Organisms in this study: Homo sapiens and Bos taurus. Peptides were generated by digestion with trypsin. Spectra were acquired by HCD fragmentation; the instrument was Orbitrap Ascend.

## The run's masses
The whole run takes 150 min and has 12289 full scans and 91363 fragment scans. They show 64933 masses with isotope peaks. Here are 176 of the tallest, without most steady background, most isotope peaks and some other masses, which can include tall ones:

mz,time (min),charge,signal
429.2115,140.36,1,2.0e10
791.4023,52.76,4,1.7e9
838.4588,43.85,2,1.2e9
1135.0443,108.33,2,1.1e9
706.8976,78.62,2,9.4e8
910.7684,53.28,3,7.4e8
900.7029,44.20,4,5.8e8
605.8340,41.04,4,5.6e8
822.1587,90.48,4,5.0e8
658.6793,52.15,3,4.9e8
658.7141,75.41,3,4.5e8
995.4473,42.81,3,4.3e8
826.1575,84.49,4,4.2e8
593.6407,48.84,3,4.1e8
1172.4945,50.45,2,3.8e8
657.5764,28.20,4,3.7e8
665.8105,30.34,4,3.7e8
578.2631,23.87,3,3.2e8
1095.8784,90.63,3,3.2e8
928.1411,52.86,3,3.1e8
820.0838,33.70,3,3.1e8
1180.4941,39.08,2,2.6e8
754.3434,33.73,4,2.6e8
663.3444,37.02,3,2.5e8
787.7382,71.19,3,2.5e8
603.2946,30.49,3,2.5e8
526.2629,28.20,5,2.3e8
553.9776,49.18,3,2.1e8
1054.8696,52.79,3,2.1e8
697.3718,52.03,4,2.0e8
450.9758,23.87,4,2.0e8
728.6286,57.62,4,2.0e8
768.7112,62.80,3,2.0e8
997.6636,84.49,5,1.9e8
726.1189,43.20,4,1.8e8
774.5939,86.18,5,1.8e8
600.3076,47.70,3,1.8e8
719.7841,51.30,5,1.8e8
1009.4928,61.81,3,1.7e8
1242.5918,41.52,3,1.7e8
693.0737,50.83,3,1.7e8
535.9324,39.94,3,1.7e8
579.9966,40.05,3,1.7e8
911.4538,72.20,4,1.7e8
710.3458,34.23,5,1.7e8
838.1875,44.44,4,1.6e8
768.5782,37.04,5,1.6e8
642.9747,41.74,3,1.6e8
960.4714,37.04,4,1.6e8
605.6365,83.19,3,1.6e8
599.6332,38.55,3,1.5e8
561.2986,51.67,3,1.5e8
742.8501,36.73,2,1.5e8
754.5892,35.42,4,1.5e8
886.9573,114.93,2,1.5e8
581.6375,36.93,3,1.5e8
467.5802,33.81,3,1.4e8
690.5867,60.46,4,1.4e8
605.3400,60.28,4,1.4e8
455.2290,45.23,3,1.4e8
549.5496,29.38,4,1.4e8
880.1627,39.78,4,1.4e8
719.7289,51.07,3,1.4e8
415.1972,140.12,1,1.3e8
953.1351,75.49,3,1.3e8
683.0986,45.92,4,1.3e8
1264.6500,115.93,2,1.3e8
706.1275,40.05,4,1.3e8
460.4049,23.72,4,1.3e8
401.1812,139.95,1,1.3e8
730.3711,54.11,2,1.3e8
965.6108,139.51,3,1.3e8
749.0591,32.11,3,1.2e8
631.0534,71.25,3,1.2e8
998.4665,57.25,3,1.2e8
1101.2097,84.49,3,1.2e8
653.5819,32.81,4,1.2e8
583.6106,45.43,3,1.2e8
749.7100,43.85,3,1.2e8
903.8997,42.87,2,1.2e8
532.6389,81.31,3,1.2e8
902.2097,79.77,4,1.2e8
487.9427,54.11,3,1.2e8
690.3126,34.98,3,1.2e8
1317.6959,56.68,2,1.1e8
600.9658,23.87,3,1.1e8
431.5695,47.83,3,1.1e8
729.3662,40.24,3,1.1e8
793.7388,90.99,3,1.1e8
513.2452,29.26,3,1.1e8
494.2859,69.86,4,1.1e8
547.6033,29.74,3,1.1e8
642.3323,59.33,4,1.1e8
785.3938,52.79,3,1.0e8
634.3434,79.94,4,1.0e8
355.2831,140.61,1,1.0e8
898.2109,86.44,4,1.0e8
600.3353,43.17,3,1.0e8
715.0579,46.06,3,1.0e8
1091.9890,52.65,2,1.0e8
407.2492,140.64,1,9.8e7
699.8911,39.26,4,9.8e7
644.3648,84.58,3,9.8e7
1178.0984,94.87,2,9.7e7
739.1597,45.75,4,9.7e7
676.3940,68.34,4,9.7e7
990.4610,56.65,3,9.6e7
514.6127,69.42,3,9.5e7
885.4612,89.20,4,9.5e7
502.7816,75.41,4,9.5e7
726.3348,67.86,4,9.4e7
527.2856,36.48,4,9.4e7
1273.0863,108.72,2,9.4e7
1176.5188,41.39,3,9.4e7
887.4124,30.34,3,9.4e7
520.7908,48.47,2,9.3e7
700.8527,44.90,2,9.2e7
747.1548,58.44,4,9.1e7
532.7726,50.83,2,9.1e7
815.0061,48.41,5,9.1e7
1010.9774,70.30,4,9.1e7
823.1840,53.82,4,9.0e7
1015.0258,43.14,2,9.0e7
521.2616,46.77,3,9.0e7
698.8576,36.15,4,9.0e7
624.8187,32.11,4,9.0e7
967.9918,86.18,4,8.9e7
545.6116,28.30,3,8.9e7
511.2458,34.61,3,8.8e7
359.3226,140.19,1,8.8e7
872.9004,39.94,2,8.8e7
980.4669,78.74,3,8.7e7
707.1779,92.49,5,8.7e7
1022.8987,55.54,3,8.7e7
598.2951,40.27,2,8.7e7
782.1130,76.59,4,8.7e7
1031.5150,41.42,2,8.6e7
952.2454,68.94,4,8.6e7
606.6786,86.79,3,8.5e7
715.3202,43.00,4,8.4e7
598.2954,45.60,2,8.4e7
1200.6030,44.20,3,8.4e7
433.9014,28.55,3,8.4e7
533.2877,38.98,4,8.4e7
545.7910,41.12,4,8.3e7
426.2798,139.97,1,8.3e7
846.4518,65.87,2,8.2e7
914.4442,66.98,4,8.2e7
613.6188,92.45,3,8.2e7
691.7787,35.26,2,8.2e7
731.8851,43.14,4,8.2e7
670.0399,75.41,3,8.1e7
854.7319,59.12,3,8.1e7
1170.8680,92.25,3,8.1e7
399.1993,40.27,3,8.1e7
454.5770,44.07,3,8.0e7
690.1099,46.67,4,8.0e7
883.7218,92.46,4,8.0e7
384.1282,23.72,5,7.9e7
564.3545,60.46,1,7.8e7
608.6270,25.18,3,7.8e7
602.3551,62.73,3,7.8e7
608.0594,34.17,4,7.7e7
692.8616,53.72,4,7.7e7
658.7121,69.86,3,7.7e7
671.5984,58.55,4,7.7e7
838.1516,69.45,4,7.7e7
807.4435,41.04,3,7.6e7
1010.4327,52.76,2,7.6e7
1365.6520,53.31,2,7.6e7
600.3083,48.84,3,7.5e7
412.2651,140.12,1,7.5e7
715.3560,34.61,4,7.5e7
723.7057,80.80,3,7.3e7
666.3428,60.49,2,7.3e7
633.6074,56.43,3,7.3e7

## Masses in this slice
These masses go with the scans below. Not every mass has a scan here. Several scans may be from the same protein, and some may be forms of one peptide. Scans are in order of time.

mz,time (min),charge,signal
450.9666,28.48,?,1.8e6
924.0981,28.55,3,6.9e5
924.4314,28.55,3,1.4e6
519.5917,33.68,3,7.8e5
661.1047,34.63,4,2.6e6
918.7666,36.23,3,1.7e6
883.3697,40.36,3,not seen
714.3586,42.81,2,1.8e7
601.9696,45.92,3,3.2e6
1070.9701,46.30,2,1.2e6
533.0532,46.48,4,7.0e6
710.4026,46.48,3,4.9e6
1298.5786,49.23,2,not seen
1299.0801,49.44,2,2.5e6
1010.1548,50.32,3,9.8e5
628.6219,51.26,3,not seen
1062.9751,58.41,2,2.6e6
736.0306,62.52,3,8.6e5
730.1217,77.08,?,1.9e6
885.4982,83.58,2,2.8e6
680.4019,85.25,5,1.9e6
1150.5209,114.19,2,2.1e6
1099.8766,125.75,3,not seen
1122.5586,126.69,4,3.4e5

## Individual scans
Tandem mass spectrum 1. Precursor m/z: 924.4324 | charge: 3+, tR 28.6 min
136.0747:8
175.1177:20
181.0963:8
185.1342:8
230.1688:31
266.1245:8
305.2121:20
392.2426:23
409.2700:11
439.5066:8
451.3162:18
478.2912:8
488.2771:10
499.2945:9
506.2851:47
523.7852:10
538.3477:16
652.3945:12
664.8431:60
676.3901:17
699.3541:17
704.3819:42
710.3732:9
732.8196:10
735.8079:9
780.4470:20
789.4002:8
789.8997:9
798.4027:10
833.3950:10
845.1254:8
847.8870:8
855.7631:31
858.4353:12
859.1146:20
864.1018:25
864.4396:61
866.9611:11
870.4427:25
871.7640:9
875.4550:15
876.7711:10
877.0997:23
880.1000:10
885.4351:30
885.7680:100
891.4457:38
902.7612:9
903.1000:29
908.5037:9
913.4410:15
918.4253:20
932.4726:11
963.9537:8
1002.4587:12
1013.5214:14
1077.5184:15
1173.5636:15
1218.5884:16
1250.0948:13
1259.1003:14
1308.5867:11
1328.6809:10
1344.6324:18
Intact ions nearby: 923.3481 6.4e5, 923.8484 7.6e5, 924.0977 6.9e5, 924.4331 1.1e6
Annotation: 451.32 [y1 +K(tmtpro)], 538.35 [y2 +S], 652.39 [y3 +N], 780.45 [y4 +Q], 908.50 [y5 +Q], 1328.68 [y9], 664.84 [y9²⁺], 392.24 [b1 +(tmtpro)-S], 506.29 [b2 +N], 704.38 [b4 +PT], 1077.52 [b7 +PM(ox)E], 699.35 [y10-H3PO4²⁺], 798.40 [y12-H3PO4²⁺], 488.28 [b2-H2O], 1344.63 [b10-H3PO4], 478.29 [a2], 676.39 [a4], 891.45 [precursor-H3PO4³⁺], 902.76 [precursor-CH4SO³⁺], 918.43 [precursor-NH3³⁺], 305.21 [cleaved tag], 903.10 [precursor-CH4SO³⁺ isotope]
Best candidate: (tmtpro)-SNPTPM(ox)EPTS(ph)PGEHQQNSK(tmtpro) selected as M+1 98%

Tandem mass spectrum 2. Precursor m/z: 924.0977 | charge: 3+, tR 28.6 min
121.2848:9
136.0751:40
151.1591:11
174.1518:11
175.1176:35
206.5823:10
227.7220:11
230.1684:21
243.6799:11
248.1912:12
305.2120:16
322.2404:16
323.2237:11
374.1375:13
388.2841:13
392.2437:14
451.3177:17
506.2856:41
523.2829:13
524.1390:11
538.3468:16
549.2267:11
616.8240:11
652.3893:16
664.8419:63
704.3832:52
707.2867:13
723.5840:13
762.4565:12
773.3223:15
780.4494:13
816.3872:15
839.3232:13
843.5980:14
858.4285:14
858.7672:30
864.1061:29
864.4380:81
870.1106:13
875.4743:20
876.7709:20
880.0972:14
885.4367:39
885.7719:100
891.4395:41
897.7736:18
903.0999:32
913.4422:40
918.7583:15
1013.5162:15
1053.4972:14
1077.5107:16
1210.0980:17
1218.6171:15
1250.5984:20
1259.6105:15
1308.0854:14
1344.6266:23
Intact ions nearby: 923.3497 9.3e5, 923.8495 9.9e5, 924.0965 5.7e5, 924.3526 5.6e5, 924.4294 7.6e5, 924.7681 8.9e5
Annotation: 451.32 [y1 +K(tmtpro)], 538.35 [y2 +S], 652.39 [y3 +N], 780.45 [y4 +Q], 523.28 [y6²⁺ +HQ], 664.84 [y9²⁺ +PGE], 392.24 [b1 +(tmtpro)-S], 506.29 [b2 +N], 704.38 [b4 +PT], 1077.51 [b7 +PM(ox)E], 1013.52 [b7-CH4SO], 1344.63 [b10-H3PO4], 891.44 [precursor-H3PO4³⁺], 374.14 [int. PM(ox)E], 305.21 [cleaved tag]
Best candidate: (tmtpro)-SNPTPM(ox)EPTS(ph)PGEHQQNSK(tmtpro) 85% / (tmtpro)-SNPTPM(ox)EPT(ph)SPGEHQQNSK(tmtpro) 15%
The peaks do not settle the modification site.

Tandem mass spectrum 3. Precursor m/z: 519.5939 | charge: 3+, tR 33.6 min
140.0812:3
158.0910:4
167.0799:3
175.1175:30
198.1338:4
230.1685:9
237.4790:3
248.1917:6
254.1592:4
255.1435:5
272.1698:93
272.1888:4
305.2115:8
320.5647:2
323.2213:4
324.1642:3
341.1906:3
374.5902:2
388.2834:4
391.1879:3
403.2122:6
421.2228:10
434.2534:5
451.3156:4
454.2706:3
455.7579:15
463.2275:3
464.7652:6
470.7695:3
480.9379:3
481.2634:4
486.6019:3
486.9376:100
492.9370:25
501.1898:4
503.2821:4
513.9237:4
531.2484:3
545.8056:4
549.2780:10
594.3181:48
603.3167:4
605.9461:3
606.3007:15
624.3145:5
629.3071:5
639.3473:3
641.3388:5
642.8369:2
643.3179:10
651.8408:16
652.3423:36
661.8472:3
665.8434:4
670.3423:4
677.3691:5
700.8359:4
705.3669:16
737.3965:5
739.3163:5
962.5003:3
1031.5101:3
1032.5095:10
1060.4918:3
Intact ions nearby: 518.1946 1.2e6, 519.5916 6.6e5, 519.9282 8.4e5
Annotation: 175.12 [y1 +R], 272.17 [y2 +P], 739.32 [y6], 434.25 [b1 +(tmtpro)-E], 549.28 [b2 +D], 606.30 [b3 +G], 705.37 [b4 +V], 962.50 [b7 +LGS], 158.09 [y1-NH3], 254.16 [y2-H2O], 255.14 [y2-NH3], 341.19 [y3-H3PO4], 641.34 [y6-H3PO4], 455.76 [y9-H3PO4²⁺], 594.32 [b9-H3PO4²⁺], 642.84 [b10-H3PO4²⁺], 677.37 [a4], 486.94 [precursor-H3PO4³⁺], 305.21 [cleaved tag]
Best candidate: (tmtpro)-EDGVLGSRS(ph)PR 99%

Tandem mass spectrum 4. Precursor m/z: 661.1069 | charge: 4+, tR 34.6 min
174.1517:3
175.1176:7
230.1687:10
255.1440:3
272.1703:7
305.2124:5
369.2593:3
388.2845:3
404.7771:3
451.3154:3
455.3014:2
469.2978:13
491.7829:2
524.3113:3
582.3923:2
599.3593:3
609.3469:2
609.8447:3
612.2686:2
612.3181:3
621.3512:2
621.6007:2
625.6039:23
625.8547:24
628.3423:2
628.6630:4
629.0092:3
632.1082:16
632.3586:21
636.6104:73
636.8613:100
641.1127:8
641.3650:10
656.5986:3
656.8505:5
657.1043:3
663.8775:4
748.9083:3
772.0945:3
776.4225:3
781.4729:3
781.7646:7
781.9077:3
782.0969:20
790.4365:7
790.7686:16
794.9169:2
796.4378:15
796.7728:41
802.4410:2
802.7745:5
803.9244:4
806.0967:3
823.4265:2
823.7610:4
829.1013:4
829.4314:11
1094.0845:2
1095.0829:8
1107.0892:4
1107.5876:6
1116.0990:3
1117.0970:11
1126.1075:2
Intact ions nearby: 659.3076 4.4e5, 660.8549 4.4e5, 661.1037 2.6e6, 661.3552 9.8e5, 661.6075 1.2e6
Annotation: 175.12 [y1 +R], 272.17 [y2 +P], 524.31 [y7²⁺], 369.26 [b1²⁺ +(tmtpro)-K(tmtpro)], 404.78 [b2²⁺ +A], 469.30 [b3²⁺ +E], 599.36 [b5²⁺ +PY], 663.88 [b6²⁺ +E], 255.14 [y2-NH3], 609.35 [y9-H3PO4²⁺], 803.92 [y12-H3PO4²⁺], 748.91 [b8-H3PO4²⁺], 636.61 [precursor-H3PO4⁴⁺], 656.60 [precursor-H2O⁴⁺], 656.85 [precursor-NH3⁴⁺], 305.21 [cleaved tag], 609.84 [y9-H3PO4²⁺ isotope], 636.86 [precursor-H3PO4⁴⁺ isotope], 657.10 [precursor-NH3⁴⁺ isotope]
Best candidate: (tmtpro)-K(tmtpro)AEPYETS(ph)QGK(tmtpro)GTPR 65% / (tmtpro)-K(tmtpro)AEPYET(ph)SQGK(tmtpro)GTPR 30%
The peaks do not settle the modification site.

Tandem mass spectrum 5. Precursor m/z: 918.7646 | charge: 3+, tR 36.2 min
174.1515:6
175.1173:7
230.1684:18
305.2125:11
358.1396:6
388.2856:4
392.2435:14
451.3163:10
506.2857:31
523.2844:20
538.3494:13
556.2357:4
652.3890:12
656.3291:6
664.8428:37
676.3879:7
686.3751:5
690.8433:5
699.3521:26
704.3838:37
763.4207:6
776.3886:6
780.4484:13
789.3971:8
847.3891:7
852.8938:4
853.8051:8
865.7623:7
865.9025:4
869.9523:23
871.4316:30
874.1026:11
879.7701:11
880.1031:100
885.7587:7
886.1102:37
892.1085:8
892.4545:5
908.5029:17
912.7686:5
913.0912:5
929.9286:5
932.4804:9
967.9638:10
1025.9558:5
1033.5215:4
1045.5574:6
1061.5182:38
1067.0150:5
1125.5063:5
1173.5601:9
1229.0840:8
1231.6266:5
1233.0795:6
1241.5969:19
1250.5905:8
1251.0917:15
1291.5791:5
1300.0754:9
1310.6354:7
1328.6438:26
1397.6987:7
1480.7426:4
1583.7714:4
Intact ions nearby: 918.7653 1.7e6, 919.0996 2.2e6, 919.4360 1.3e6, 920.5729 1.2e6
Against scan 2, the neutral mass is about 16.00 Da lighter. Shared peaks include that scan's b2, b4, y1, y2, y3, y4, y6²⁺ and y9²⁺. Moved by the same mass: that scan's b7 to 1061.52.
Annotation: 451.32 [y1 +K(tmtpro)], 538.35 [y2 +S], 652.39 [y3 +N], 780.45 [y4 +Q], 908.50 [y5 +Q], 1045.56 [y6 +H], 523.28 [y6²⁺], 1231.63 [y8 +GE], 664.84 [y9²⁺ +P], 847.39 [y12²⁺ +PTS(ph)], 1025.96 [y15²⁺ +PME], 392.24 [b1 +(tmtpro)-S], 506.29 [b2 +N], 704.38 [b4 +PT], 932.48 [b6 +PM], 1061.52 [b7 +E], 763.42 [y4-NH3], 656.33 [y9-NH3²⁺], 1397.70 [y10-H3PO4], 699.35 [y10-H3PO4²⁺], 686.38 [b4-H2O], 1241.60 [b9-H2O], 1328.64 [b10-H3PO4], 676.39 [a4], 1033.52 [a7], 886.11 [precursor-H3PO4³⁺], 912.77 [precursor-H2O³⁺], 913.09 [precursor-NH3³⁺], 358.14 [int. PME], 556.24 [int. PTPME], 305.21 [cleaved tag]
Best candidate: (tmtpro)-SNPTPMEPTS(ph)PGEHQQNSK(tmtpro) 98%

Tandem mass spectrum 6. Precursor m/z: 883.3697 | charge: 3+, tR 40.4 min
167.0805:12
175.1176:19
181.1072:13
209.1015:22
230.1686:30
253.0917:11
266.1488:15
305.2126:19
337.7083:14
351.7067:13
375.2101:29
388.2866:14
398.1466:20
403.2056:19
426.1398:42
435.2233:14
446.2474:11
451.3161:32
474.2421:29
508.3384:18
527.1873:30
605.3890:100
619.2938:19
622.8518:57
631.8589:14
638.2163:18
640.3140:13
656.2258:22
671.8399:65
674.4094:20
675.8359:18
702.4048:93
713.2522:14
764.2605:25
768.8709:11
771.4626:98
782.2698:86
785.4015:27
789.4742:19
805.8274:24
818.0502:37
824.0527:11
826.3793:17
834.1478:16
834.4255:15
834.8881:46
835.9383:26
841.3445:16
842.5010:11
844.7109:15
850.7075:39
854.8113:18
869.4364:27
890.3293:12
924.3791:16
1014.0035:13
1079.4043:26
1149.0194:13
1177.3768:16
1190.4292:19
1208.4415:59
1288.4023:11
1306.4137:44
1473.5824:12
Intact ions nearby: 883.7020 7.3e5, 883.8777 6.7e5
Annotation: 451.32 [y1 +K(tmtpro)], 508.34 [y2 +G], 605.39 [y3 +P], 869.44 [y5 +PS(ph)], 435.22 [y5²⁺], 671.84 [y10²⁺], 426.14 [b3 +(ac)-MDH], 527.19 [b4 +T], 656.23 [b5 +E], 713.25 [b6 +G], 1177.38 [b10], 1306.41 [b11 +E], 854.81 [b15²⁺], 890.33 [b16²⁺ +A], 674.41 [y4-H3PO4], 337.71 [y4-H3PO4²⁺], 771.46 [y5-H3PO4], 842.50 [y6-H3PO4], 622.85 [y10-H3PO4²⁺], 835.94 [y14-H3PO4²⁺], 638.22 [b5-H2O], 782.27 [b7-H3PO4], 1079.40 [b10-H3PO4], 1208.44 [b11-H3PO4], 1288.40 [b11-H2O], 1473.58 [b14-H3PO4], 805.83 [b15-H3PO4²⁺], 841.34 [b16-H3PO4²⁺], 398.15 [a3], 850.71 [precursor-H3PO4³⁺], 181.11 [int. AH-CO], 209.10 [int. AH], 253.09 [int. DH], 266.15 [int. PPA], 403.21 [int. PPAH], 474.24 [int. PPAHA], 305.21 [cleaved tag]
Best candidate: (ac)-MDHTEGS(ph)PAEEPPAHAPS(ph)PGK(tmtpro) 99%

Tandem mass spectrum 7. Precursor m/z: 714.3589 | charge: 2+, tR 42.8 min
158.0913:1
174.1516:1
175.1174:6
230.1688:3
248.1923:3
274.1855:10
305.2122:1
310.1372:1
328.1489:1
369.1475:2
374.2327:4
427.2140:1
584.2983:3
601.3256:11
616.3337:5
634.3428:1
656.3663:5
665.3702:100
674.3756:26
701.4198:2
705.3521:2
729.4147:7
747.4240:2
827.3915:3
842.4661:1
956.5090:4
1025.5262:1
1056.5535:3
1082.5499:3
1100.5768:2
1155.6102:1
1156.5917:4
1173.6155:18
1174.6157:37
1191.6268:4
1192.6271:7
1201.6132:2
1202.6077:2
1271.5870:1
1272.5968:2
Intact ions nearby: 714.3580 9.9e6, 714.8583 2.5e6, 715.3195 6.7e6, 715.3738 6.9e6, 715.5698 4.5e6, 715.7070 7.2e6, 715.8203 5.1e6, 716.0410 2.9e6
Annotation: 175.12 [y1 +R], 274.19 [y2 +V], 601.33 [y5 +PTE], 842.47 [y7 +QI], 956.51 [y8 +N], 827.39 [b4], 158.09 [y1-NH3], 584.30 [y5-NH3], 616.33 [b3-H3PO4], 729.41 [b4-H3PO4], 1056.55 [b7-H3PO4], 665.37 [precursor-H3PO4²⁺], 705.35 [precursor-H2O²⁺], 310.14 [int. PTE-H2O], 328.15 [int. PTE], 427.21 [int. PTEV], 305.21 [cleaved tag]
Best candidate: (tmtpro)-S(ph)NQIPTEVR 99%

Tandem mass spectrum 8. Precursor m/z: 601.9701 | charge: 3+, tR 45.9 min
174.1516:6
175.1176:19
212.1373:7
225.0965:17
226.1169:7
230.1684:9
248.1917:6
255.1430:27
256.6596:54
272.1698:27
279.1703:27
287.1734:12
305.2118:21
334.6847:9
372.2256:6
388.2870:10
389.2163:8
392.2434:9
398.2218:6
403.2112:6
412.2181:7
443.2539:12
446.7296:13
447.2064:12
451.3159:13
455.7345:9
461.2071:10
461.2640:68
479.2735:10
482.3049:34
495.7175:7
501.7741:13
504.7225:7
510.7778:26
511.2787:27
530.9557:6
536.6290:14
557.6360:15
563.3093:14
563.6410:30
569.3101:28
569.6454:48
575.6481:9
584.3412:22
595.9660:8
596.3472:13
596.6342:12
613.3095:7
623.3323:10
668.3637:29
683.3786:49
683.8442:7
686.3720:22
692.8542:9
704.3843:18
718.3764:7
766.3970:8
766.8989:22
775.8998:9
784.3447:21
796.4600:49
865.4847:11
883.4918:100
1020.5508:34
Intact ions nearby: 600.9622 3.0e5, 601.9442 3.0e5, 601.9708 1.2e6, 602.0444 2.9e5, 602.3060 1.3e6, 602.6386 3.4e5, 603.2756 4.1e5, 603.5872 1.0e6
Annotation: 175.12 [y1 +R], 272.17 [y2 +P], 482.30 [y4 +PL], 596.35 [y5 +N], 683.38 [y6 +S], 796.46 [y7 +L], 883.49 [y8 +S], 1020.55 [y9 +H], 510.78 [y9²⁺], 623.33 [y11²⁺ +PQ], 392.24 [b1 +(tmtpro)-S], 784.34 [b4 +S(ph)PQ], 461.21 [b5²⁺ +H], 504.72 [b6²⁺ +S], 255.14 [y2-NH3], 865.48 [y8-H2O], 501.77 [y9-H2O²⁺], 461.26 [b2-H3PO4], 686.37 [b4-H3PO4], 412.22 [b5-H3PO4²⁺], 455.73 [b6-H3PO4²⁺], 495.72 [b6-H2O²⁺], 569.31 [precursor-H3PO4³⁺], 595.97 [precursor-H2O³⁺], 225.10 [int. HS], 226.12 [int. PQ], 305.21 [cleaved tag], 511.28 [y9²⁺ isotope], 569.65 [precursor-H3PO4³⁺ isotope]
Best candidate: (tmtpro)-SS(ph)PQHSLSNPLPR 98%

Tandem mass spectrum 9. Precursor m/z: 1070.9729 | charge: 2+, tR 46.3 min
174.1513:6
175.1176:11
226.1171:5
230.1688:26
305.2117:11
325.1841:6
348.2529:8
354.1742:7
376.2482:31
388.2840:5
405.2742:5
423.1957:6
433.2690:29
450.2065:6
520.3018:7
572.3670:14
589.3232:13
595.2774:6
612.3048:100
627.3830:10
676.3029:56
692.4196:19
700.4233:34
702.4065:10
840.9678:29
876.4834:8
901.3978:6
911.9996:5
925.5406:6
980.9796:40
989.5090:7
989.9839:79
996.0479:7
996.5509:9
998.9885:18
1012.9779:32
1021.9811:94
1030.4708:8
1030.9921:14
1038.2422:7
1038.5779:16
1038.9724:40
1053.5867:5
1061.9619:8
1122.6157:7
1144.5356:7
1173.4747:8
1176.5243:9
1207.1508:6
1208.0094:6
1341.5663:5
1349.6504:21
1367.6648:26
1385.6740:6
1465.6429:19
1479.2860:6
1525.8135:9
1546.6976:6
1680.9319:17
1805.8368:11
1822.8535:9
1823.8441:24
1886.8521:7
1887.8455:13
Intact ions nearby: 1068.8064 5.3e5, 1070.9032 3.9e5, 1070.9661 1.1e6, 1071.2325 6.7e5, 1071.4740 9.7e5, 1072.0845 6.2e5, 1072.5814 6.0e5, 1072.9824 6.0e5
Annotation: 175.12 [y1 +R], 450.21 [y3 +QM(ox)], 676.30 [y5 +PE], 1341.57 [y11], 433.27 [b1 +(tmtpro)-Q], 520.30 [b2 +S], 1465.64 [b10], 612.30 [y5-CH4SO], 901.40 [y8-CH4SO], 1176.52 [y10-CH4SO], 589.32 [b3-H3PO4], 702.41 [b4-H3PO4], 1367.66 [b10-H3PO4], 405.27 [a1], 1021.98 [precursor-H3PO4²⁺], 1038.97 [precursor-CH4SO²⁺], 1061.96 [precursor-H2O²⁺], 305.21 [cleaved tag]
Best candidate: (tmtpro)-QSS(ph)LTFQSSDPEQM(ox)R 95%

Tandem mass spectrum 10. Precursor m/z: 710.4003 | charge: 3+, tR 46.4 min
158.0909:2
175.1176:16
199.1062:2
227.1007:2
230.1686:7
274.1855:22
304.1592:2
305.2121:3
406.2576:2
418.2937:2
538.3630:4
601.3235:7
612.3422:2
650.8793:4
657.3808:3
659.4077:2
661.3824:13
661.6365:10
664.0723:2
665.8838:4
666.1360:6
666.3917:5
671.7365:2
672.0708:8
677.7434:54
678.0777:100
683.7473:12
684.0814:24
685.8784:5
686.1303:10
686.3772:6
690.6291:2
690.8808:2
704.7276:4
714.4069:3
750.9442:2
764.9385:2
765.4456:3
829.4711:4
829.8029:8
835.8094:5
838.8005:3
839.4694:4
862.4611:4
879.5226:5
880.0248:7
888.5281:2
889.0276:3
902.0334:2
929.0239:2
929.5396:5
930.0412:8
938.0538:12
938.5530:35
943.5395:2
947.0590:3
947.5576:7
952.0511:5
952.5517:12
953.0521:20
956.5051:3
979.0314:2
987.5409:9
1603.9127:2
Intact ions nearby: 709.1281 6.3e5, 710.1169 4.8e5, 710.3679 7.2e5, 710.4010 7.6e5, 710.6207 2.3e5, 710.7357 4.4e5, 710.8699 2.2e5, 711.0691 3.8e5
Against scan 7, this peptide measures about 701.48 Da heavier. The peaks in common include scan 7's y1, y2, y5 and y8.
Annotation: 175.12 [y1 +R], 274.19 [y2 +V], 601.32 [y5 +PTE], 714.41 [y6 +I], 956.51 [y8 +NQ], 418.29 [b1 +(tmtpro)-I], 764.94 [b7²⁺], 158.09 [y1-NH3], 538.36 [b4-H3PO4²⁺], 659.41 [b6-H3PO4²⁺], 879.52 [b10-H3PO4²⁺], 677.74 [precursor-H3PO4³⁺], 704.73 [precursor-NH3³⁺], 305.21 [cleaved tag], 678.08 [precursor-H3PO4³⁺ isotope], 765.45 [b7²⁺ isotope], 880.02 [b10-H3PO4²⁺ isotope]
Best candidate: (tmtpro)-IRK(tmtpro)S(ph)NQIPTEVR 99%

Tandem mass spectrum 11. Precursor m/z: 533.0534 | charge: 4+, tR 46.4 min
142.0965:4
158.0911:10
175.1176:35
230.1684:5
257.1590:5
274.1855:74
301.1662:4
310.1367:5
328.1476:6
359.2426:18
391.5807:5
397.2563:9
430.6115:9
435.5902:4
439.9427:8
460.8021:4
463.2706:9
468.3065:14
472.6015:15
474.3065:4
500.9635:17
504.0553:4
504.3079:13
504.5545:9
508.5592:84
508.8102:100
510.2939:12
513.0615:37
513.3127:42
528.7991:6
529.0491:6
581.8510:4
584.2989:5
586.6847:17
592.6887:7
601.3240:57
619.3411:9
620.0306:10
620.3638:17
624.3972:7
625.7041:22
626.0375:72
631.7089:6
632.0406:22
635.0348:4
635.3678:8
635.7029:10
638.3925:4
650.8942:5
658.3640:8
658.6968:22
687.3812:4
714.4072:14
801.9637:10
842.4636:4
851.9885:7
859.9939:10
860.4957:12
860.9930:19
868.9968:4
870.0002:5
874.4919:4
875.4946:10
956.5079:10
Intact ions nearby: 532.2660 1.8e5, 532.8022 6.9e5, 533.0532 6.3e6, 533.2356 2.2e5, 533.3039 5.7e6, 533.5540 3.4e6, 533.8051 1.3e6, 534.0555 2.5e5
Same neutral mass as scan 10, in a different charge state and at about the same time. Shared peaks include scan 10's y1, y2, y5, y6 and y8.
Annotation: 175.12 [y1 +R], 274.19 [y2 +V], 601.32 [y5 +PTE], 301.17 [y5²⁺], 714.41 [y6 +I], 842.46 [y7 +Q], 956.51 [y8 +N], 472.60 [b6³⁺], 510.29 [b7³⁺ +I], 619.34 [b10³⁺ +PTE], 158.09 [y1-NH3], 257.16 [y2-NH3], 584.30 [y5-NH3], 635.37 [b5-H2O²⁺], 508.56 [precursor-H3PO4⁴⁺], 528.80 [precursor-NH3⁴⁺], 310.14 [int. PTE-H2O], 328.15 [int. PTE], 508.81 [precursor-H3PO4⁴⁺ isotope], 529.05 [precursor-NH3⁴⁺ isotope]
Best candidate: (tmtpro)-IRK(tmtpro)S(ph)NQIPTEVR 99%

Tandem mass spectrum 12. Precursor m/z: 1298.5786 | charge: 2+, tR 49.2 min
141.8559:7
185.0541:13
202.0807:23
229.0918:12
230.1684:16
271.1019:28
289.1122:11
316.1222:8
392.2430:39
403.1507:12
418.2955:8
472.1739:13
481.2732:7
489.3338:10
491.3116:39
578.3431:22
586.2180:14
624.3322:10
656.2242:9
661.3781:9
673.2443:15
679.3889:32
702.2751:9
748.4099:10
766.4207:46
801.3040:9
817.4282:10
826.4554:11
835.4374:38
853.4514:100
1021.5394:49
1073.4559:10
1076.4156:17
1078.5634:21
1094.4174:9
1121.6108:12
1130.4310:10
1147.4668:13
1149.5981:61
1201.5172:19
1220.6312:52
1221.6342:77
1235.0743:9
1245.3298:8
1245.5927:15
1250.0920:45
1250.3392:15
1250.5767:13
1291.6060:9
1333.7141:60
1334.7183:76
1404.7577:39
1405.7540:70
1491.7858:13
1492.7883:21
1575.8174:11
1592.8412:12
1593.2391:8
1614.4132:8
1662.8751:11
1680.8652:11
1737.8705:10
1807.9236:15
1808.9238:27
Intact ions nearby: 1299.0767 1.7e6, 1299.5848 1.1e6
Annotation: 392.24 [b1 +(tmtpro)-S], 491.31 [b2 +V], 578.34 [b3 +S], 679.39 [b4 +T], 766.42 [b5 +S], 853.45 [b6 +S], 1021.54 [b8 +PA], 1078.56 [b9 +G], 1149.60 [b10 +A], 1220.63 [b11 +A], 1333.71 [b12 +I], 1404.76 [b13 +A], 1491.79 [b14 +S], 1592.84 [b15 +T], 1807.92 [b18 +SGA], 202.08 [y2-H3PO4], 289.11 [y3-H3PO4], 1094.42 [y12-H3PO4], 661.38 [b4-H2O], 748.41 [b5-H2O], 835.44 [b6-H2O], 1121.61 [a10], 229.09 [int. NN], 316.12 [int. SNN], 403.15 [int. SNNS], 481.27 [int. PAGAAI], 1221.63 [b11 isotope], 1334.72 [b12 isotope], 1492.79 [b14 isotope], 1808.92 [b18 isotope]
Best candidate: (tmtpro)-SVSTSSPAGAAIASTSGASNNSSS(ph)N 75% / (tmtpro)-SVSTSSPAGAAIASTSGASNNSS(ph)SN 10% / (tmtpro)-SVSTSSPAGAAIASTSGASNNS(ph)SSN 5%
The peaks do not settle the modification site.

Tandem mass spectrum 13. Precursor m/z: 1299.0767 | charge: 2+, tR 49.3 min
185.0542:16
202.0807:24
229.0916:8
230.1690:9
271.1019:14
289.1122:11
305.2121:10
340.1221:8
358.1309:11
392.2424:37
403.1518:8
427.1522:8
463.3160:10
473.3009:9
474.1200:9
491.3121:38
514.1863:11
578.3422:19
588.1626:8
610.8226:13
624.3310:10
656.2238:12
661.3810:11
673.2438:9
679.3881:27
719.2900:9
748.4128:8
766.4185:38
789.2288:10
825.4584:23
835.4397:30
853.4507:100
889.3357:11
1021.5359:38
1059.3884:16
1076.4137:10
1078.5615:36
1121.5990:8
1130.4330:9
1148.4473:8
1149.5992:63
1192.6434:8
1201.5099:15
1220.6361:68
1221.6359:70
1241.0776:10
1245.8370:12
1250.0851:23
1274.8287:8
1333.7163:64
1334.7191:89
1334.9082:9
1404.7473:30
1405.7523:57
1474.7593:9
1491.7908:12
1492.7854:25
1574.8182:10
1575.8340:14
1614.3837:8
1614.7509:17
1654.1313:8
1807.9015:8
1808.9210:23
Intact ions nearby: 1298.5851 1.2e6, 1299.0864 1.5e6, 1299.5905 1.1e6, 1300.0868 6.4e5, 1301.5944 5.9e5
Annotation: 474.12 [y4], 588.16 [y5 +N], 789.23 [y7 +SN], 392.24 [b1 +(tmtpro)-S], 491.31 [b2 +V], 578.34 [b3 +S], 679.39 [b4 +T], 766.42 [b5 +S], 853.45 [b6 +S], 1021.54 [b8 +PA], 1078.56 [b9 +G], 1149.60 [b10 +A], 1220.64 [b11 +A], 1333.72 [b12 +I], 1404.75 [b13 +A], 1491.79 [b14 +S], 1807.90 [b18], 202.08 [y2-H3PO4], 289.11 [y3-H3PO4], 473.30 [b2-H2O], 661.38 [b4-H2O], 748.41 [b5-H2O], 835.44 [b6-H2O], 1574.82 [b15-H2O], 463.32 [a2], 825.46 [a6], 1121.60 [a10], 1192.64 [a11], 229.09 [int. NN], 403.15 [int. SNNS], 305.21 [cleaved tag], 1221.64 [b11 isotope], 1334.72 [b12 isotope], 1405.75 [b13 isotope], 1492.79 [b14 isotope], 1575.83 [b15-H2O isotope]
Best candidate: (tmtpro)-SVSTSSPAGAAIASTSGASNNSSS(ph)N selected as M+1 85% / (tmtpro)-SVSTSSPAGAAIASTSGASNNSS(ph)SN selected as M+1 10%
The peaks do not settle the modification site.

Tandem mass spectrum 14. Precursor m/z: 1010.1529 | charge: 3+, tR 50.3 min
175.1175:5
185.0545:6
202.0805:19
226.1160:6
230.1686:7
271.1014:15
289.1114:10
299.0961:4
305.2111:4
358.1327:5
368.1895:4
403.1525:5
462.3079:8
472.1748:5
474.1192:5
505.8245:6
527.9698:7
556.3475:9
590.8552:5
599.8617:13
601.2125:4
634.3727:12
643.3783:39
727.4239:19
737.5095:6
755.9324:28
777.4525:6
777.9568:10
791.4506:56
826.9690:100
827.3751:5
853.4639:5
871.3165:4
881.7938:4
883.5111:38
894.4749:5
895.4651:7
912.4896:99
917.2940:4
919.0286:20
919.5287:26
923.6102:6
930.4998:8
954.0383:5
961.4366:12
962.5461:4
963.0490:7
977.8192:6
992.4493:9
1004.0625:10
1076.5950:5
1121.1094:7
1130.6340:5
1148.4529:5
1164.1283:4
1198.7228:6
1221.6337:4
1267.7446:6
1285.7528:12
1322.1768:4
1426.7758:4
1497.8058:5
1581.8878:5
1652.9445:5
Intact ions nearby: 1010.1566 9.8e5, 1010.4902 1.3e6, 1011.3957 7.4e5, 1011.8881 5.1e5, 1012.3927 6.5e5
Annotation: 474.12 [y4], 917.29 [y9], 737.51 [b1 +(tmtpro)-K(tmtpro)], 923.61 [b3 +SV], 462.31 [b3²⁺], 505.82 [b4²⁺ +S], 556.35 [b5²⁺ +T], 1198.72 [b6 +S], 599.86 [b6²⁺], 1285.75 [b7 +S], 643.38 [b7²⁺], 727.42 [b9²⁺ +PA], 755.93 [b10²⁺ +G], 1581.89 [b11 +A], 791.45 [b11²⁺], 1652.94 [b12 +A], 826.97 [b12²⁺], 883.51 [b13²⁺ +I], 919.03 [b14²⁺ +A], 962.55 [b15²⁺ +S], 1164.13 [b20²⁺], 202.08 [y2-H3PO4], 289.11 [y3-H3PO4], 590.86 [b6-H2O²⁺], 1267.74 [b7-H2O], 634.37 [b7-H2O²⁺], 954.04 [b15-NH3²⁺], 1004.06 [b16-H2O²⁺], 226.12 [int. PAG], 368.19 [int. PAGAA], 403.15 [int. SNNS], 305.21 [cleaved tag], 919.53 [b14²⁺ isotope], 963.05 [b15²⁺ isotope]
Best candidate: (tmtpro)-K(tmtpro)SVSTSSPAGAAIASTSGASNNSSS(ph)N 85% / (tmtpro)-K(tmtpro)SVSTSSPAGAAIASTSGASNNSS(ph)SN 10%
The peaks do not settle the modification site.

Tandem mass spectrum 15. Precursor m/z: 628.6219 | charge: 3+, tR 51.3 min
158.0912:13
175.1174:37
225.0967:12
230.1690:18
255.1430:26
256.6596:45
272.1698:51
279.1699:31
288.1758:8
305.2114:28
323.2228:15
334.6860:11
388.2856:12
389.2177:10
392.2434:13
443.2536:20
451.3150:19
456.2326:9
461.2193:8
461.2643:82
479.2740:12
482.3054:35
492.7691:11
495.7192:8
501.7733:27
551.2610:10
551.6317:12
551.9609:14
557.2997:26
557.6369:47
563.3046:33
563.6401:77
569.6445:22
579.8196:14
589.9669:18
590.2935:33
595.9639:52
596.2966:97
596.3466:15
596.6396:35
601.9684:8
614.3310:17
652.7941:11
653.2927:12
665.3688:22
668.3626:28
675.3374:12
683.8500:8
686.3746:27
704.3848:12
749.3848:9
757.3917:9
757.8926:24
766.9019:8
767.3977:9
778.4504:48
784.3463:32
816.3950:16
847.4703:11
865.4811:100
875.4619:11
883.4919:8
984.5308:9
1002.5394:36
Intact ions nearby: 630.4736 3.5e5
Relative to scan 8, this peptide measures about 79.96 Da heavier. Recurring here: scan 8's b1, b4, y1, y2, y4 and y5.
Annotation: 175.12 [y1 +R], 272.17 [y2 +P], 482.31 [y4 +PL], 596.35 [y5 +N], 392.24 [b1 +(tmtpro)-S], 784.35 [b4 +S(ph)PQ], 158.09 [y1-NH3], 255.14 [y2-NH3], 665.37 [y6-H3PO4], 778.45 [y7-H3PO4], 865.48 [y8-H3PO4], 1002.54 [y9-H3PO4], 501.77 [y9-H3PO4²⁺], 614.33 [y11-H3PO4²⁺], 461.26 [b2-H3PO4], 686.37 [b4-H3PO4], 495.72 [b6-H2O²⁺], 652.79 [b9-H3PO4²⁺], 595.96 [precursor-H3PO4³⁺], 225.10 [int. HS], 305.21 [cleaved tag], 596.30 [precursor-H3PO4³⁺ isotope], 653.29 [b9-H3PO4²⁺ isotope]
Best candidate: (tmtpro)-SS(ph)PQHSLS(ph)NPLPR 95%

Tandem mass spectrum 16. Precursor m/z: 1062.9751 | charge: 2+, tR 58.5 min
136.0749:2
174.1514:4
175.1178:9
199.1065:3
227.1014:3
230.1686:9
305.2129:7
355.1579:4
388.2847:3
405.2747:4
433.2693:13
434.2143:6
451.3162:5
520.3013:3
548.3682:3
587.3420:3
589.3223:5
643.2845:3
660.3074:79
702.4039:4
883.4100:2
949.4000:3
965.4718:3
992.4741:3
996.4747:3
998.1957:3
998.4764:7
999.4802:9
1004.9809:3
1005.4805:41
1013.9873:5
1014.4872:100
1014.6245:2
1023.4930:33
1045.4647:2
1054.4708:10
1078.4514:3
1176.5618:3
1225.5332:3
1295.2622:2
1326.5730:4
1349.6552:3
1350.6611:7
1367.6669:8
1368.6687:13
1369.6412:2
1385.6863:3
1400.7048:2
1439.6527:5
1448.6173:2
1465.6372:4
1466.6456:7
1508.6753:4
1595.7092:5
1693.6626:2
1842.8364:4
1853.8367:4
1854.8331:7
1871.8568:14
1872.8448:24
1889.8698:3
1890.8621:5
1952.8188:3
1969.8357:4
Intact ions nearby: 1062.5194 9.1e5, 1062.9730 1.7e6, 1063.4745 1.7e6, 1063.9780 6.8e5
Compared with scan 9, the neutral mass is about 16.00 Da lighter. Recurring here: that scan's b1, b2, b10 and y1. Moved by the same mass: that scan's y3 to 434.21, y5 to 660.31.
Annotation: 175.12 [y1 +R], 434.21 [y3 +QM], 660.31 [y5 +PE], 949.40 [y8 +SSD], 433.27 [b1 +(tmtpro)-Q], 520.30 [b2 +S], 1176.56 [b7], 1465.64 [b10 +SSD], 643.28 [y5-NH3], 589.32 [b3-H3PO4], 702.40 [b4-H3PO4], 883.41 [b5-H2O], 1367.67 [b10-H3PO4], 1448.62 [b10-NH3], 405.27 [a1], 1013.99 [precursor-H3PO4²⁺], 1054.47 [precursor-NH3²⁺], 355.16 [int. PEQ], 305.21 [cleaved tag], 1368.67 [b10-H3PO4 isotope]
Best candidate: (tmtpro)-QSS(ph)LTFQSSDPEQMR 90% / (tmtpro)-QSSLT(ph)FQSSDPEQMR 5%
The peaks do not settle the modification site.

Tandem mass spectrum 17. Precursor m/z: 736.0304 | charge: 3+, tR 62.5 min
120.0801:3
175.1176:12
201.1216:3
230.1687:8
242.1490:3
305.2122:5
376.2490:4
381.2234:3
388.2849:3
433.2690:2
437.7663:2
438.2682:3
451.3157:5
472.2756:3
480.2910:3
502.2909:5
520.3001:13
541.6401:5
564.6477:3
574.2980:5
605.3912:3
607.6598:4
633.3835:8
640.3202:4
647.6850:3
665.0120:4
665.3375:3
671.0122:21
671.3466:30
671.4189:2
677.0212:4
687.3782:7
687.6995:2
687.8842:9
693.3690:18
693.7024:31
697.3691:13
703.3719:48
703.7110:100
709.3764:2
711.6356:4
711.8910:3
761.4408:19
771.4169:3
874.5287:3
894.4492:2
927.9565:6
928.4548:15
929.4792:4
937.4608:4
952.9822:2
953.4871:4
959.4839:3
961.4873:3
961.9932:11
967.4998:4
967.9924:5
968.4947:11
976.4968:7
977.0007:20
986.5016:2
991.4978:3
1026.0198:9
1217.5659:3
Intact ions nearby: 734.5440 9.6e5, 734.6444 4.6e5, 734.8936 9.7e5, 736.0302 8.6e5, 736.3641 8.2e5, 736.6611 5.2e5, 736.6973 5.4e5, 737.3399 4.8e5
Annotation: 175.12 [y1 +R], 376.25 [b1 +(tmtpro)-A], 433.27 [b2 +G], 520.30 [b3 +S], 633.38 [b4 +L], 761.44 [b5 +Q], 874.53 [b6 +L], 771.42 [y7-H3PO4], 929.48 [y9-H3PO4], 502.29 [b3-H2O], 967.50 [b17-H3PO4²⁺], 605.39 [a4], 703.37 [precursor-H3PO4³⁺], 305.21 [cleaved tag], 703.71 [precursor-H3PO4³⁺ isotope]
Best candidate: (tmtpro)-AGSLQLSSMSAGNSS(ph)LRR 50% / (tmtpro)-AGSLQLSSMSAGNS(ph)SLRR 40%
The peaks do not settle the modification site.

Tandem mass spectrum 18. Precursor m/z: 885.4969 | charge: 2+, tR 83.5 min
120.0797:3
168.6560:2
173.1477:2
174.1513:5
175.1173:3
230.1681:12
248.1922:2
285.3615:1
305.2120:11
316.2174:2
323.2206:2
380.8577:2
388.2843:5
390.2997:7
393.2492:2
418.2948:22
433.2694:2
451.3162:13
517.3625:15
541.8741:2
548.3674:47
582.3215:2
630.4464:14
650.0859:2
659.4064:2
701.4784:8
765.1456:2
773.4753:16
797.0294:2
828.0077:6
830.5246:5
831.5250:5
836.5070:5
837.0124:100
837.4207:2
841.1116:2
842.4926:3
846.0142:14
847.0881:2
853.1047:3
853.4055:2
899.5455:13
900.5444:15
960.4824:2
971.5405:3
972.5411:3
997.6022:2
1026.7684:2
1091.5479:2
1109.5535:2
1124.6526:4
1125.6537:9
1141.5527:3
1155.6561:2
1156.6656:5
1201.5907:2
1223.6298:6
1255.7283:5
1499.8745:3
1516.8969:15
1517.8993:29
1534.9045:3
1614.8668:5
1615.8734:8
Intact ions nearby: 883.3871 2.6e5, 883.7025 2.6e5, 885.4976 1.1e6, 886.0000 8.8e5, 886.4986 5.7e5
Annotation: 451.32 [y1 +K(tmtpro)], 548.37 [y2 +P], 773.48 [y4 +PQ], 418.29 [b1 +(tmtpro)-L], 517.36 [b2 +V], 630.45 [b3 +L], 701.48 [b4 +A], 830.52 [b5 +E], 842.49 [y5-H3PO4], 971.54 [y6-H3PO4], 1155.66 [y8-H3PO4], 899.55 [b6-H3PO4], 1124.65 [b8-H3PO4], 390.30 [a1], 836.51 [precursor-H3PO4²⁺], 305.21 [cleaved tag], 831.53 [b5 isotope], 900.54 [b6-H3PO4 isotope]
Best candidate: (tmtpro)-LVLAES(ph)PQPK(tmtpro) 99%

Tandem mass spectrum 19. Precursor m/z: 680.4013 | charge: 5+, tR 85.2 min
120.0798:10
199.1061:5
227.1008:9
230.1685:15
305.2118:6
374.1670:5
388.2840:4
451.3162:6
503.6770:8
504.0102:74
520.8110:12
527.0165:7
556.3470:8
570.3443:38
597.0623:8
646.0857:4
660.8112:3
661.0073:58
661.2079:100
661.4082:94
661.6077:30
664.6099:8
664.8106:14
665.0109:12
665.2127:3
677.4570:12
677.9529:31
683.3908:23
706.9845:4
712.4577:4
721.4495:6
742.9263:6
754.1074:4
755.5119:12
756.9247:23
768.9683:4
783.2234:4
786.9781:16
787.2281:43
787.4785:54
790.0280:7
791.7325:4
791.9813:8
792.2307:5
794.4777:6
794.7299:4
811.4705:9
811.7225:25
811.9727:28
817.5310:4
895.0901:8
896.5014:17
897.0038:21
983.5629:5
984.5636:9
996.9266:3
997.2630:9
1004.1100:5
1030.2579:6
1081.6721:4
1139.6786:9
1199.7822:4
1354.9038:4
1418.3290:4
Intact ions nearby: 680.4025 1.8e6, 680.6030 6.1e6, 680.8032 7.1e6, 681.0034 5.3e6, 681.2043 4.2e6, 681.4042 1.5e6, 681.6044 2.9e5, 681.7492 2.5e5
Annotation: -
Best candidate: no reliable match

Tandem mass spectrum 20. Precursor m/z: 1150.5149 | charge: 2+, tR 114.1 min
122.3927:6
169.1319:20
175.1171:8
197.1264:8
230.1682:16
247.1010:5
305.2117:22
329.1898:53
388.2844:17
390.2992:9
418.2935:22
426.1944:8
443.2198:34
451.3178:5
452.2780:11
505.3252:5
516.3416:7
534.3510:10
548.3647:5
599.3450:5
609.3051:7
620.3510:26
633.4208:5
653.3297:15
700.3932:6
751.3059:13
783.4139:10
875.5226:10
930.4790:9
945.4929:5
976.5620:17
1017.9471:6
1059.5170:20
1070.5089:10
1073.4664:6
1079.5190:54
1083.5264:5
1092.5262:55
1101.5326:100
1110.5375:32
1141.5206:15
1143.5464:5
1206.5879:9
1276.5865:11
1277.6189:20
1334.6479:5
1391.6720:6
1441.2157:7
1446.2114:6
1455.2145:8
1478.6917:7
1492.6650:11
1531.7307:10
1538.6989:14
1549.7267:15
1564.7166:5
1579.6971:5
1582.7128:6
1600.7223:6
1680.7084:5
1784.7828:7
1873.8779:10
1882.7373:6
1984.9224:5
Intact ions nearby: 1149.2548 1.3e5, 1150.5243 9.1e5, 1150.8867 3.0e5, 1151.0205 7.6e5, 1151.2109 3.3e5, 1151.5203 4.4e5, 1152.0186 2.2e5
Annotation: 175.12 [y1 +R], 329.19 [y3 +PG], 751.31 [y7], 1882.74 [y18], 418.29 [b1 +(tmtpro)-I], 505.33 [b2 +S], 620.35 [b3 +D], 783.41 [b4 +Y], 930.48 [b5 +F], 1059.52 [b6 +E], 1206.59 [b7 +F], 1277.62 [b8 +A], 1334.65 [b9 +G], 1391.67 [b10 +G], 1478.69 [b11 +S], 1549.73 [b12 +A], 653.33 [y7-H3PO4], 1143.55 [y13-H3PO4], 1582.71 [y16-H3PO4], 1784.78 [y18-H3PO4], 1531.73 [b12-H2O], 1873.88 [b16-H3PO4], 390.30 [a1], 1101.53 [precursor-H3PO4²⁺], 1141.52 [precursor-H2O²⁺], 305.21 [cleaved tag]
Best candidate: (tmtpro)-ISDYFEFAGGSAPGTS(ph)PGR 95%

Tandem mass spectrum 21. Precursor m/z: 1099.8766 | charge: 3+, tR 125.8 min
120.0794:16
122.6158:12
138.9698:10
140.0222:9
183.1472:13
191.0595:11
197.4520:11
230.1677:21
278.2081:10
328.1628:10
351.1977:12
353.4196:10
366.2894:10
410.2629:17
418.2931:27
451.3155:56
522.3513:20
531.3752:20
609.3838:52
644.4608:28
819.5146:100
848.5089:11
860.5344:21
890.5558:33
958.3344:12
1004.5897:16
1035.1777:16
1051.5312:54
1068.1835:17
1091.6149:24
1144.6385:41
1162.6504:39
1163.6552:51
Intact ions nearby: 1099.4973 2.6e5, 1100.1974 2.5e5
Annotation: 451.32 [y1 +K(tmtpro)], 522.35 [y2 +A], 609.38 [y3 +S], 819.51 [y5 +PL], 410.26 [y5²⁺], 890.56 [y6 +A], 418.29 [b1 +(tmtpro)-L], 531.38 [b2 +I], 644.46 [b3 +L], 860.53 [b5 +TD], 1004.59 [b7 +SG], 1091.61 [b8 +S], 1162.65 [b9 +A], 1144.64 [b9-H2O], 120.08 [imm F], 1163.66 [b9 isotope]
Best candidate: (tmtpro)-LILTDSGSAPTFC(cam)S(ph)DDEDVAPLSAK(tmtpro) 70% / (tmtpro)-LILTDSGSAPT(ph)FC(cam)SDDEDVAPLSAK(tmtpro) 20%
The peaks do not settle the modification site.

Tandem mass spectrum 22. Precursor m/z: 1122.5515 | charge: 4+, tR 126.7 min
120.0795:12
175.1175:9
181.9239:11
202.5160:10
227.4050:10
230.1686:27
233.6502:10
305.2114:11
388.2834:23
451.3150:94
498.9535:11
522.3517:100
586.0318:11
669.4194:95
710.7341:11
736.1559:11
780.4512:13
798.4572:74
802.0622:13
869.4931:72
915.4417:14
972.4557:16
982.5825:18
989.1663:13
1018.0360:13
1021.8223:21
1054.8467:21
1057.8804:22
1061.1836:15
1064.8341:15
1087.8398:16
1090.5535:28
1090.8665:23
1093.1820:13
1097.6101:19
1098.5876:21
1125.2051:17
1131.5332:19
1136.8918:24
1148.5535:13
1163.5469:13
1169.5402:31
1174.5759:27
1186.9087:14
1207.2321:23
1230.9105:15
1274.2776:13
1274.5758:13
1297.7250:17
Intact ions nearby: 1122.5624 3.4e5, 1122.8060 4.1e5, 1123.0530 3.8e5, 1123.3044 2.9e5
Annotation: 451.32 [y1 +K(tmtpro)], 522.35 [y2 +A], 669.42 [y3 +F], 798.46 [y4 +E], 869.49 [y5 +A], 982.58 [y6 +L], 1097.61 [y7 +D], 1297.73 [y9 +SL], 1148.55 [b15²⁺], 1093.18 [b24³⁺], 780.45 [y4-H2O], 120.08 [imm F], 305.21 [cleaved tag]
Best candidate: (tmtpro)-VSSRDK(tmtpro)LTEM(ox)AAS(ph)SQGNFEGNFESLDLAEFAK(tmtpro) 25% / (tmtpro)-VSSRDK(tmtpro)LTEM(ox)AASS(ph)QGNFEGNFESLDLAEFAK(tmtpro) 20% / (tmtpro)-VS(ph)SRDK(tmtpro)LTEM(ox)AASSQGNFEGNFESLDLAEFAK(tmtpro) 15% / (tmtpro)-VSS(ph)RDK(tmtpro)LTEM(ox)AASSQGNFEGNFESLDLAEFAK(tmtpro) 15%
The peaks do not settle the modification site.

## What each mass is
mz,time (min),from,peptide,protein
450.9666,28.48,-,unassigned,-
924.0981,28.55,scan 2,(tmtpro)-SNPTPM(ox)EPTS(ph)PGEHQQNSK(tmtpro) (site uncertain),FAM193A
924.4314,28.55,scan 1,(tmtpro)-SNPTPM(ox)EPTS(ph)PGEHQQNSK(tmtpro) selected as M+1,FAM193A
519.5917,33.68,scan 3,(tmtpro)-EDGVLGSRS(ph)PR,FAM193A
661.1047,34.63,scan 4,(tmtpro)-K(tmtpro)AEPYETS(ph)QGK(tmtpro)GTPR (site uncertain),TLK2
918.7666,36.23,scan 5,(tmtpro)-SNPTPMEPTS(ph)PGEHQQNSK(tmtpro),FAM193A
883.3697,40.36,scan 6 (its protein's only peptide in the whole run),(ac)-MDHTEGS(ph)PAEEPPAHAPS(ph)PGK(tmtpro),RBPJ (rests on one peptide)
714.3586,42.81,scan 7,(tmtpro)-S(ph)NQIPTEVR,FUNDC2
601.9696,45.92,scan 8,(tmtpro)-SS(ph)PQHSLSNPLPR,TLK2
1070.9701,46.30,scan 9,(tmtpro)-QSS(ph)LTFQSSDPEQM(ox)R,COBLL1
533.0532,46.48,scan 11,(tmtpro)-IRK(tmtpro)S(ph)NQIPTEVR,FUNDC2
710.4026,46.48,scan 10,(tmtpro)-IRK(tmtpro)S(ph)NQIPTEVR,FUNDC2
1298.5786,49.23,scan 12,(tmtpro)-SVSTSSPAGAAIASTSGASNNSSS(ph)N (site uncertain),TLK2
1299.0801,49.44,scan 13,(tmtpro)-SVSTSSPAGAAIASTSGASNNSSS(ph)N selected as M+1 (site uncertain),TLK2
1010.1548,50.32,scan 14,(tmtpro)-K(tmtpro)SVSTSSPAGAAIASTSGASNNSSS(ph)N (site uncertain),TLK2
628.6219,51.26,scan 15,(tmtpro)-SS(ph)PQHSLS(ph)NPLPR,TLK2
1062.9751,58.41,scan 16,(tmtpro)-QSS(ph)LTFQSSDPEQMR (site uncertain),COBLL1
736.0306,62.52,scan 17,(tmtpro)-AGSLQLSSMSAGNSS(ph)LRR (site uncertain),COBLL1
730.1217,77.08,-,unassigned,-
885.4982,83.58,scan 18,(tmtpro)-LVLAES(ph)PQPK(tmtpro),FAM193A
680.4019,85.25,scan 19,unassigned,-
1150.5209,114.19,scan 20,(tmtpro)-ISDYFEFAGGSAPGTS(ph)PGR,TLK2
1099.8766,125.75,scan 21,(tmtpro)-LILTDSGSAPTFC(cam)S(ph)DDEDVAPLSAK(tmtpro) (site uncertain),FAM193A
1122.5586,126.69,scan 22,(tmtpro)-VSSRDK(tmtpro)LTEM(ox)AAS(ph)SQGNFEGNFESLDLAEFAK(tmtpro) (only a guess),"FUNDC2, if the peptide is right"

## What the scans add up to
- Scans 1, 2, 3, 5, 18 and 21: 4 peptides of Protein FAM193A (FAM193A, P78312). These scans cover residues 280-304, 375-385 and 1120-1148 of its 1265 residues.
- Scans 4, 8, 12, 13, 14, 15 and 20: 5 peptides of Serine/threonine-protein kinase tousled-like 2 (TLK2, Q86UE8). These scans cover residues 66-80, 84-102, 110-122 and 747-772 of its 772 residues.
- Scans 7, 10 and 11: 2 peptides of FUN14 domain-containing protein 2 (FUNDC2, Q9BWH2). These scans cover residues 148-159 of its 189 residues. Scan 22 may belong here too.
- Scans 9, 16 and 17: 2 peptides of Cordon-bleu protein-like 1 (COBLL1, Q53SF7). These scans cover residues 342-359 and 1068-1082 of its 1128 residues.